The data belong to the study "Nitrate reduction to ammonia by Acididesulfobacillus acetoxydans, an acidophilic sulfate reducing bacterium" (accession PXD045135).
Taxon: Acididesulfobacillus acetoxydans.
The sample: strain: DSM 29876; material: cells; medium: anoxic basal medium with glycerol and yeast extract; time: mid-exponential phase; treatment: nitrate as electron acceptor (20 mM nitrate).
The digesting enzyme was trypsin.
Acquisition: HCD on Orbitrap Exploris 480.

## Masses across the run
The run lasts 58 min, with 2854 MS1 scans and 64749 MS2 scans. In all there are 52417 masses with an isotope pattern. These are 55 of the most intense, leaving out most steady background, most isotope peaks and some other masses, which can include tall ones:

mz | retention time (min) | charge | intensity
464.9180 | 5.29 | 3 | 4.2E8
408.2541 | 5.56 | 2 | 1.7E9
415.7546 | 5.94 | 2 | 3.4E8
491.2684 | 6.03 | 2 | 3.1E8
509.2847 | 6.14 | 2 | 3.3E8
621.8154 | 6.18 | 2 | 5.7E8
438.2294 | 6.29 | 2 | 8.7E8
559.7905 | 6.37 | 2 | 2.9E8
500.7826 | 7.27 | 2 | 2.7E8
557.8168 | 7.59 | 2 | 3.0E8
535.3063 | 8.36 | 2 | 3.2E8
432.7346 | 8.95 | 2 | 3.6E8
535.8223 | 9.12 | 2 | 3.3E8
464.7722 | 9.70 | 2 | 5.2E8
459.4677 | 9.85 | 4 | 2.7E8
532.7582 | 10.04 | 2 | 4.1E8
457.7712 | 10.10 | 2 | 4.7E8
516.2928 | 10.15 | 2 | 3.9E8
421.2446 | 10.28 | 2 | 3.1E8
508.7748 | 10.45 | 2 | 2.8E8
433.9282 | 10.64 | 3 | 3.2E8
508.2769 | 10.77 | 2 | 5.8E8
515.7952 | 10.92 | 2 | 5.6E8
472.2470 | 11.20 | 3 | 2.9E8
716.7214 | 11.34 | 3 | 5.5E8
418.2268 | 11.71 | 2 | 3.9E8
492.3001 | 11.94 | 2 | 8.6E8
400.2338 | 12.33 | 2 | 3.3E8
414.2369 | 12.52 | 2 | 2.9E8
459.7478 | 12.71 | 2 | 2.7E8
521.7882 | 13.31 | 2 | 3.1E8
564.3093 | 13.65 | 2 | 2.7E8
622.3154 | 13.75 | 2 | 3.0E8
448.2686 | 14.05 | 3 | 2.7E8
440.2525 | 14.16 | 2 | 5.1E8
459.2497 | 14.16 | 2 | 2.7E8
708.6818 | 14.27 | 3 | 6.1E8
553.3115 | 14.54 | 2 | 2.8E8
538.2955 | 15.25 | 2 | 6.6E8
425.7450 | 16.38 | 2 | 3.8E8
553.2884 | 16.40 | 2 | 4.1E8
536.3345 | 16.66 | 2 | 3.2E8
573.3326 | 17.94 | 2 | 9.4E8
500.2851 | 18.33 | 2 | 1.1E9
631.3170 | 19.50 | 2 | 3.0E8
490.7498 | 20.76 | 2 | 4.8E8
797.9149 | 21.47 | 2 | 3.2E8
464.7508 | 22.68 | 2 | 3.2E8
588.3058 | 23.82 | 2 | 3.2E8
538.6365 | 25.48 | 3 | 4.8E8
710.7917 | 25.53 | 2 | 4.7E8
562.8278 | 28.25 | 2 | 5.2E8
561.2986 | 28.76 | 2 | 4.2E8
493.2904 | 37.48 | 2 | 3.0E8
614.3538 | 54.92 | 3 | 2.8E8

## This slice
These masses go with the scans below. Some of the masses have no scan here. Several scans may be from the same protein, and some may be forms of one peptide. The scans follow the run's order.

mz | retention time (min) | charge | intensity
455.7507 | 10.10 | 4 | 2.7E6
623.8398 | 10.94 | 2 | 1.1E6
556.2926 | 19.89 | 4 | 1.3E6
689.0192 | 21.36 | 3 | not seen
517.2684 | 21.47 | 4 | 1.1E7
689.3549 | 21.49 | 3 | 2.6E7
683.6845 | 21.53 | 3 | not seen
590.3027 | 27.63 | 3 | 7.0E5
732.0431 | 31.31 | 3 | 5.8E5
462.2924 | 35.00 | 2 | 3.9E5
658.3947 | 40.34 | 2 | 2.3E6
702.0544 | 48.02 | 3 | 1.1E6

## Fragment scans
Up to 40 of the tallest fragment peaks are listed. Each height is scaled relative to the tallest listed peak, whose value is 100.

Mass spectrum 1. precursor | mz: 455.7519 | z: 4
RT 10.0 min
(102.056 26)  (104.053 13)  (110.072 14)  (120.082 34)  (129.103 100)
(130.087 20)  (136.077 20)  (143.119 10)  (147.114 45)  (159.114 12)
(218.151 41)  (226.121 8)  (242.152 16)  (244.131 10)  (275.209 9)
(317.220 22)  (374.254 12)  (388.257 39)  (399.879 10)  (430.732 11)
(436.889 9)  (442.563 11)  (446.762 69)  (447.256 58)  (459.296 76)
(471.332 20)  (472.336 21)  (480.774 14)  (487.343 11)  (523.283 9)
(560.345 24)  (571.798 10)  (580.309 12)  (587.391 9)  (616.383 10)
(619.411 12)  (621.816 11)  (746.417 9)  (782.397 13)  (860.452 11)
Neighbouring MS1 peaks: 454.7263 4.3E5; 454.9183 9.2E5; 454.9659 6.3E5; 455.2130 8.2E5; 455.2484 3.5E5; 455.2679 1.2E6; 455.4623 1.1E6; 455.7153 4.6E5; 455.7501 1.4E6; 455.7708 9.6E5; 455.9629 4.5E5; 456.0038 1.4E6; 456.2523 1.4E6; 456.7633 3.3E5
Peak assignments:
  129.103 y1-H2O
  130.087 y1-NH3
  147.114 y1
  159.114 y3++
  218.151 y2
  226.121 int. SVG-H2O
  242.152 int. AAV
  244.131 int. SVG
  317.220 y3
  388.257 y4
  459.296 y5
  523.283 b10++
  560.345 y6
  580.309 b11++
Assignment: KTTDKLDSVGNTTAAVAK
Confidence: 90%
From: Putative K(+)-stimulated pyrophosphate-energized sodium pump (hppA, A0A8S0VVN1)

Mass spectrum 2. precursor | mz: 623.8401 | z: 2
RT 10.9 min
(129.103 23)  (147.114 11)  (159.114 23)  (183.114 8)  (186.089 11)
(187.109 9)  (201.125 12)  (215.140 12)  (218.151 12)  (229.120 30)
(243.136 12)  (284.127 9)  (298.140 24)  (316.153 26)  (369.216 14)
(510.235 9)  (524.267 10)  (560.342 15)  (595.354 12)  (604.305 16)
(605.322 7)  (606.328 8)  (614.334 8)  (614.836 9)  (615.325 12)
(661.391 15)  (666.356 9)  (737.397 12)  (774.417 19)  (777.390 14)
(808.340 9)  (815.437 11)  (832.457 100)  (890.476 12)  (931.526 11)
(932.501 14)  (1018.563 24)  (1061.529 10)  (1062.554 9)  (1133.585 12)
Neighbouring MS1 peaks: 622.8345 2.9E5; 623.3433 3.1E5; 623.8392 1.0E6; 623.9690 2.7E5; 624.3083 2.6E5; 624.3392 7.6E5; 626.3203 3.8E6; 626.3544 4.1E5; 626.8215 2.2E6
Relative to scan 1, this peptide measures about 573.31 Da lighter. The peaks in common include scan 1's y1, y2 and y6.
Peak assignments:
  129.103 y1-H2O
  147.114 y1
  159.114 int. SV-CO
  187.109 int. SV
  201.125 a2
  218.151 y2
  229.120 b2
  298.140 b3-H2O
  316.153 b3
  560.342 y6
  614.836 prec-H2O++
  615.325 prec-NH3++
  661.391 y7
  815.437 y9-NH3
  832.457 y9
  931.526 y10
  1018.563 y11
  1133.585 y12
Assignment: LDSVGNTTAAVAK
Confidence: 99%
From: Putative K(+)-stimulated pyrophosphate-energized sodium pump (hppA, A0A8S0VVN1)

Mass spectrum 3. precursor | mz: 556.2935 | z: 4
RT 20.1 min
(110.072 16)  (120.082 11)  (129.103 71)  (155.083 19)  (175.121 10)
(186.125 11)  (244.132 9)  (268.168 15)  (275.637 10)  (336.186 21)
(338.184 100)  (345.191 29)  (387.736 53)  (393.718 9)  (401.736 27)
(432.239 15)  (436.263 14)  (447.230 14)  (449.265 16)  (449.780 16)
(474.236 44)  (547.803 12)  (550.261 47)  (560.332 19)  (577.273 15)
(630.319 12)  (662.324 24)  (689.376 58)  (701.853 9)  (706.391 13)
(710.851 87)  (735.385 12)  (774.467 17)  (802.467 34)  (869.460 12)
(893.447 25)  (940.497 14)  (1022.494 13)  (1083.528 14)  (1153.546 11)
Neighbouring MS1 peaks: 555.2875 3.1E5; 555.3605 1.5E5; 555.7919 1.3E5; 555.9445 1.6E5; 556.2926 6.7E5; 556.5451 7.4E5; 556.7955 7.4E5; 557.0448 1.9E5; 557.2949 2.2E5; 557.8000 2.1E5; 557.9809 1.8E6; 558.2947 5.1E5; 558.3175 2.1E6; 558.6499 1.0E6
Peak assignments:
  120.082 immonium F
  155.083 int. PG
  175.121 y1
  186.125 int. GK
  268.168 int. IPG
  275.637 y4++
  336.186 b5-H2O++
  338.184 y2
  345.191 b5++
  401.736 b6++
  432.239 b3
  447.230 y8++
  474.236 y13+++
  550.261 y4
  560.332 b4
  577.273 y10++
  662.324 y12++
  689.376 b5
  701.853 y13-H2O++
  710.851 y13++
  735.385 y6
  774.467 a6
  802.467 b6
  893.447 y8
  1022.494 y9
  1153.546 y10
Assignment: RQFKEIPGIMEGTGKPDYR
Confidence: 99%
From: Putative K(+)-stimulated pyrophosphate-energized sodium pump (hppA, A0A8S0VVN1)

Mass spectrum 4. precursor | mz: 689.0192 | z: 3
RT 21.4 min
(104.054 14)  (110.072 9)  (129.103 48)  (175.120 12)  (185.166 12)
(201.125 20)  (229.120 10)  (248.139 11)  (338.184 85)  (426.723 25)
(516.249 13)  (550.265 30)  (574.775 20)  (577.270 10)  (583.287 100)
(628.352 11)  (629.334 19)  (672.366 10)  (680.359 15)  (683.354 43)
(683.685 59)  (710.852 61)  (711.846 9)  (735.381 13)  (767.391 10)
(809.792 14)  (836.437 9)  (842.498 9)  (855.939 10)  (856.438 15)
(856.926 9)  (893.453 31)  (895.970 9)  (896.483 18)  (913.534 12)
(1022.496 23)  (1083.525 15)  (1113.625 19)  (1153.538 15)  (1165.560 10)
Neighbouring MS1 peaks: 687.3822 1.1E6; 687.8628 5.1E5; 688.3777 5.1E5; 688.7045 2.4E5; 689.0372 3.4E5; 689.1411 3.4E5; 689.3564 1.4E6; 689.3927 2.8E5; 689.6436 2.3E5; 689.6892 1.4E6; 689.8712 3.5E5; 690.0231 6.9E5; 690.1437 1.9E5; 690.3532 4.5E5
Against scan 3, this peptide measures about 157.11 Da lighter. Shared peaks include scan 3's y1, y2, y4, y6, y8 and y9.
Peak assignments:
  104.054 immonium M
  175.120 y1
  338.184 y2
  516.249 b4
  550.265 y4
  629.334 b5
  735.381 y6
  836.437 y7
  893.453 y8
  1022.496 y9
Assignment: (-17.03)-QFKEIPGIM(+15.99)EGTGKPDYR
Confidence: 85%
Other possibilities: (-17.03)-QFKEIP(+15.99)GIMEGTGKPDYR [5%]
From: Putative K(+)-stimulated pyrophosphate-energized sodium pump (hppA, A0A8S0VVN1)

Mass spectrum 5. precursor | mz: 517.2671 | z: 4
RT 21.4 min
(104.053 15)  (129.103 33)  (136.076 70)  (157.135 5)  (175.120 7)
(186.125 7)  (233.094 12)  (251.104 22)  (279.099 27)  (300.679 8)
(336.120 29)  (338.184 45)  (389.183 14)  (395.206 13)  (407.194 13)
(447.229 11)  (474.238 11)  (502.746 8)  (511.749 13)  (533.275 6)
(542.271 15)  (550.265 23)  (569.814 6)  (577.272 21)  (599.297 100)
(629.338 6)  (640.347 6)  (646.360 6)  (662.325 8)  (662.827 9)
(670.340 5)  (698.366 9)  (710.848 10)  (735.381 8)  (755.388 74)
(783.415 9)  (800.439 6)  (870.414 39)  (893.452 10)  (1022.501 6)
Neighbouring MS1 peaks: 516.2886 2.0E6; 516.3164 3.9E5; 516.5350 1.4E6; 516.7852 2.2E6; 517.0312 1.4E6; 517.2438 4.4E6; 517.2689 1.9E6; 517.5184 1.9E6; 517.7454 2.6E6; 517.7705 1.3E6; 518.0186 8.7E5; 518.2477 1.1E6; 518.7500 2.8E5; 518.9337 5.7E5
Relative to scan 3, this peptide measures about 156.11 Da lighter. The peaks in common include scan 3's y6, y8, y8++, y9, y10++, y12++, y13++ and y13+++. Shifted by that mass: that scan's b5 to 533.275 (b4 here), b6 to 646.360 (b5 here).
Peak assignments:
  104.053 immonium M
  136.076 immonium Y
  175.120 y1
  186.125 int. GK
  338.184 y2
  447.229 y8++
  474.238 y13+++
  502.746 y9-H2O++
  511.749 y9++
  533.275 b4
  550.265 y4
  577.272 y10++
  629.338 b5-NH3
  646.360 b5
  662.325 y12++
  662.827 y12++ isotope
  710.848 y13++
  735.381 y6
  783.415 b7-NH3
  800.439 b7
  893.452 y8
  1022.501 y9
Assignment: QFKEIPGIMEGTGKPDYR
Confidence: 99%
From: Putative K(+)-stimulated pyrophosphate-energized sodium pump (hppA, A0A8S0VVN1)
Further peaks fit a co-eluting peptide: YDGVGFGYR (2+), giving b2 279.099, b3 336.120, y3 395.206, y5 599.297, y6 698.366, y7 755.388, y8 870.414

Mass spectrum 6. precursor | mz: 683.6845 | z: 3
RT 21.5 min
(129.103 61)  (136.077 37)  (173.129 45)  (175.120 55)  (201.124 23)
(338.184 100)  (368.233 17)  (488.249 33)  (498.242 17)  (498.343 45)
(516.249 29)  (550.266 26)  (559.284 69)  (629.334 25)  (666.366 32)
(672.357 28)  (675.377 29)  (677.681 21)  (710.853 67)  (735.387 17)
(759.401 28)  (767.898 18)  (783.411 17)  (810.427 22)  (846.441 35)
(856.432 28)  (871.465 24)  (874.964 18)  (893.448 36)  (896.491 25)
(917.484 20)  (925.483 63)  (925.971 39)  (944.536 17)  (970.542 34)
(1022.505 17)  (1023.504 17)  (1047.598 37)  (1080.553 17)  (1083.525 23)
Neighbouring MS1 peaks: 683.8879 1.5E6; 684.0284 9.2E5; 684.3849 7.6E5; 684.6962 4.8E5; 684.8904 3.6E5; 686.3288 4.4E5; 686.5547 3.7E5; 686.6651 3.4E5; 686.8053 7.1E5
Compared with scan 4, the neutral mass is about 16.00 Da lighter. Recurring here: that scan's b4, b5, y1, y2, y4, y6, y8 and y9.
Peak assignments:
  136.077 immonium Y
  175.120 y1
  338.184 y2
  498.242 b4-H2O
  516.249 b4
  550.266 y4
  629.334 b5
  677.681 prec-H2O+++
  710.853 y13++
  735.387 y6
  783.411 b7
  856.432 b16++
  893.448 y8
  896.491 b8
  1022.505 y9
  1023.504 y9 isotope
Assignment: (-17.03)-QFKEIPGIMEGTGKPDYR
Confidence: 90%
From: Putative K(+)-stimulated pyrophosphate-energized sodium pump (hppA, A0A8S0VVN1)
Further peaks fit a co-eluting peptide: SLTEANRVVYASSLASPER (3+), giving b2 201.124, y4 488.249, y5 559.284, y7 759.401, y8 846.441, b8 871.465, b9 970.542

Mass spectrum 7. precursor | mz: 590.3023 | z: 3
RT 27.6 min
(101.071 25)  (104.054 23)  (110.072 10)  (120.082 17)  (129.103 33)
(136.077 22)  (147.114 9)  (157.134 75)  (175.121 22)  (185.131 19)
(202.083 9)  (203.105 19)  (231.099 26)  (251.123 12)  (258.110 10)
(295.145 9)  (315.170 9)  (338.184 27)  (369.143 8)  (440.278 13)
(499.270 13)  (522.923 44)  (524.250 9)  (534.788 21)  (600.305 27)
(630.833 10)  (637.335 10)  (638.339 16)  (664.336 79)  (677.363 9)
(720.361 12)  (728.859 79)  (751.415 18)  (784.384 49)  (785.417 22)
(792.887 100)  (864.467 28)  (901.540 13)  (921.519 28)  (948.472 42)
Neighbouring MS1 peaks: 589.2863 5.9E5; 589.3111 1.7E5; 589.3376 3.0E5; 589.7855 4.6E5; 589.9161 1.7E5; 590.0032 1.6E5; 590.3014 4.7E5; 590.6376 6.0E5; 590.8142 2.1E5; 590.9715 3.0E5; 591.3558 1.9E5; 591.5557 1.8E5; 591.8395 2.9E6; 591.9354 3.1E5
Peak assignments:
  101.071 immonium Q
  104.054 immonium M
  120.082 immonium F
  136.077 immonium Y
  157.134 a2
  175.121 y1
  185.131 b2
  258.110 int. QE
  338.184 y2
  499.270 y7++
  534.788 y8++
  600.305 y9++
  664.336 y11++
  728.859 y12++
  784.384 y13-NH3++
  792.887 y13++
Assignment: AIQEGAMAFLNREYR
Confidence: 99%
From: Putative K(+)-stimulated pyrophosphate-energized sodium pump (hppA, A0A8S0VVN1)

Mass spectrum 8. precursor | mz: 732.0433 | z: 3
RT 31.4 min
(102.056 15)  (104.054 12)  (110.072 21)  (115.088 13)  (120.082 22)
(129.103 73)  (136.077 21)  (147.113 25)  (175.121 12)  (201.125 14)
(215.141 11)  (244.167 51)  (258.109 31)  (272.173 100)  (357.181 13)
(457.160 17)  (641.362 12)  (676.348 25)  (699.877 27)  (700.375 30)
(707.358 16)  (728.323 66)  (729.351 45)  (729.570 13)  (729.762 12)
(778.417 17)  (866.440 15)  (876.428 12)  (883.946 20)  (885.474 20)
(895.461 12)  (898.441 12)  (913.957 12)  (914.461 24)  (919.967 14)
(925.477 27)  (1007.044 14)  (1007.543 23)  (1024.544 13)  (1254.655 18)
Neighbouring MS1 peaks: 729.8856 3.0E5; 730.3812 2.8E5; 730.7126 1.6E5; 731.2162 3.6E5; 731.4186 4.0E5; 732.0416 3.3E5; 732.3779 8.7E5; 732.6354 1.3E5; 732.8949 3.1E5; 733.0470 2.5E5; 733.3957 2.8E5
Peak assignments:
  102.056 immonium E
  115.088 a2
  175.121 y1
  258.109 b3
  272.173 y2
  357.181 b4
  457.160 int. PEDD
  728.323 y6
  895.461 b19-H2O++
  898.441 y8
Assignment: AADVGADLVGKVEAGIPEDDPR
Confidence: 90%
From: Putative K(+)-stimulated pyrophosphate-energized sodium pump (hppA, A0A8S0VVN1)

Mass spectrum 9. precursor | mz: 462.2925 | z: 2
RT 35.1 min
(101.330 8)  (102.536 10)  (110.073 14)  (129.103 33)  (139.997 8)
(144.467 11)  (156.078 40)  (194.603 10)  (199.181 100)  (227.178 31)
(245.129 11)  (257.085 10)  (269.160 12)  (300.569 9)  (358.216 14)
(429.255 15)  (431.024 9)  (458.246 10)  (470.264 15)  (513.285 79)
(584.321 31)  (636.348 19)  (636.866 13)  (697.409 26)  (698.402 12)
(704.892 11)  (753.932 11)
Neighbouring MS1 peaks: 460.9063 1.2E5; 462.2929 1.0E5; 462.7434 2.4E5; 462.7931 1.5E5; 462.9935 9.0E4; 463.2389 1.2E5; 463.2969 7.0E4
Peak assignments:
  110.073 immonium H
  156.078 y1
  199.181 a2
  227.178 b2
  245.129 int. PF
  269.160 y2
  358.216 int. PFL
  429.255 int. IAPF
  513.285 y4
  584.321 y5
  697.409 y6
Assignment: LIIAPFLH
Confidence: 99%
From: Putative K(+)-stimulated pyrophosphate-energized sodium pump (hppA, A0A8S0VVN1)

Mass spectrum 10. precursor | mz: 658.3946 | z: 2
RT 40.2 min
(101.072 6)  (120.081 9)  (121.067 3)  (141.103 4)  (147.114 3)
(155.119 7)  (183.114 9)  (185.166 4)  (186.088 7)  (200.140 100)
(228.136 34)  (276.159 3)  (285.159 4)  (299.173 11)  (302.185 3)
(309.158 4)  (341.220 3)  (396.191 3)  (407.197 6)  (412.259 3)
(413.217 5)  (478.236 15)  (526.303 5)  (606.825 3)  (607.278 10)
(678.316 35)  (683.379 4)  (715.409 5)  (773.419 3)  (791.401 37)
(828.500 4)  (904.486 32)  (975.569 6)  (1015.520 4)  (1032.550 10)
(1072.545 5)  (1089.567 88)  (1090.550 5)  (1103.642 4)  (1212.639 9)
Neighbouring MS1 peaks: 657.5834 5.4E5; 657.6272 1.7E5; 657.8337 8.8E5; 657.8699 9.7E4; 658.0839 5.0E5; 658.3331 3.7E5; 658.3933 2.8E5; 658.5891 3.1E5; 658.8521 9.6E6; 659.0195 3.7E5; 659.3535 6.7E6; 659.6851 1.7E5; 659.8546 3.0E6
Peak assignments:
  101.072 immonium Q
  120.081 immonium F
  185.166 a2
  341.220 b3
  715.409 y6
  828.500 b7
  975.569 y8
  1103.642 y9
Assignment: VLQFLQVLAER
Confidence: 90%
From: MarR-type HTH domain protein (DEACI_0139, A0A8S0VVH8)
Further peaks fit a co-eluting peptide: NIGQLIAEAMEK (2+), giving y1 147.114, b2 228.136, y2 276.159, b3 285.159, y3 407.197, b4 413.217, y4 478.236, b5 526.303, y5 607.278, y6 678.316, y7 791.401, y8 904.486, y9 1032.550, y10 1089.567

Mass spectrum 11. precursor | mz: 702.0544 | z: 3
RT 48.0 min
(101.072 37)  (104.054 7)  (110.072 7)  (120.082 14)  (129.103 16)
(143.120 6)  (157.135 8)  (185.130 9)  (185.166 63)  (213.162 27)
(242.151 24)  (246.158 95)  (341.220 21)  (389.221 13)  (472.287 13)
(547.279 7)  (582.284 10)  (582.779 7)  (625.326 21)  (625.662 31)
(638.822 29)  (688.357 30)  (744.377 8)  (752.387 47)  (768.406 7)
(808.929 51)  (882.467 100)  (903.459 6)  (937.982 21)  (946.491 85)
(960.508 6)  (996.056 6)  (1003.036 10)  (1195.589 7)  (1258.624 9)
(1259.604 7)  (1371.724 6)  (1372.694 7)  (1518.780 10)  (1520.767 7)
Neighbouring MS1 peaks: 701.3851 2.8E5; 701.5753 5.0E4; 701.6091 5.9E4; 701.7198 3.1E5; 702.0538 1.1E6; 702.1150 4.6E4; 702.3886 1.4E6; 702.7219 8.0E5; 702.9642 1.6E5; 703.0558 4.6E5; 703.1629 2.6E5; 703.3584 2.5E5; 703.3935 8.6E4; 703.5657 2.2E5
Peak assignments:
  101.072 immonium Q
  104.054 immonium M
  120.082 immonium F
  157.135 int. LA-CO
  185.130 int. LA
  185.166 a2
  213.162 b2
  242.151 int. LQ
  246.158 y2
  341.220 b3
  389.221 int. LQF
  582.284 y10++
  638.822 y11++
  688.357 y12++
  752.387 y13++
  808.929 y14++
  882.467 y15++
  937.982 y16-NH3++
  946.491 y16++
  1003.036 y17++
  1258.624 y11-H2O
  1259.604 y11-NH3
Assignment: VLQFLQVLAERMESVDAR
Confidence: 99%
From: MarR-type HTH domain protein (DEACI_0139, A0A8S0VVH8)

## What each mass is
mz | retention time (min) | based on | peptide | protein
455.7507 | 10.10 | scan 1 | KTTDKLDSVGNTTAAVAK | hppA
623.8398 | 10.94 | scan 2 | LDSVGNTTAAVAK | hppA
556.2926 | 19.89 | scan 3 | RQFKEIPGIMEGTGKPDYR | hppA
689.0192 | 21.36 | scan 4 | (-17.03)-QFKEIPGIM(+15.99)EGTGKPDYR (site uncertain) | hppA
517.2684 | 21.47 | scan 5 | QFKEIPGIMEGTGKPDYR | hppA
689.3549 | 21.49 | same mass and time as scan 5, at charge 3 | QFKEIPGIMEGTGKPDYR | hppA
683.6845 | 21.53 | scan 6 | (-17.03)-QFKEIPGIMEGTGKPDYR | hppA
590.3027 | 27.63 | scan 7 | AIQEGAMAFLNREYR | hppA
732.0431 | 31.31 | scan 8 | AADVGADLVGKVEAGIPEDDPR | hppA
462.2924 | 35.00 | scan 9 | LIIAPFLH | hppA
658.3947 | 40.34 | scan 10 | VLQFLQVLAER | MarR-type HTH domain protein (A0A8S0VVH8)
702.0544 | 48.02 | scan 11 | VLQFLQVLAERMESVDAR | MarR-type HTH domain protein (A0A8S0VVH8)

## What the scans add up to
- Scans 1, 2, 3, 4, 5, 6, 7, 8 and 9: 7 peptides of Putative K(+)-stimulated pyrophosphate-energized sodium pump (hppA, A0A8S0VVN1). These scans cover residues 44-58, 179-200, 444-461, 530-548 and 663-670 of its 670 residues.
- Scans 10 and 11: 2 peptides of MarR-type HTH domain protein (DEACI_0139, A0A8S0VVH8). These scans cover residues 132-149 of its 154 residues.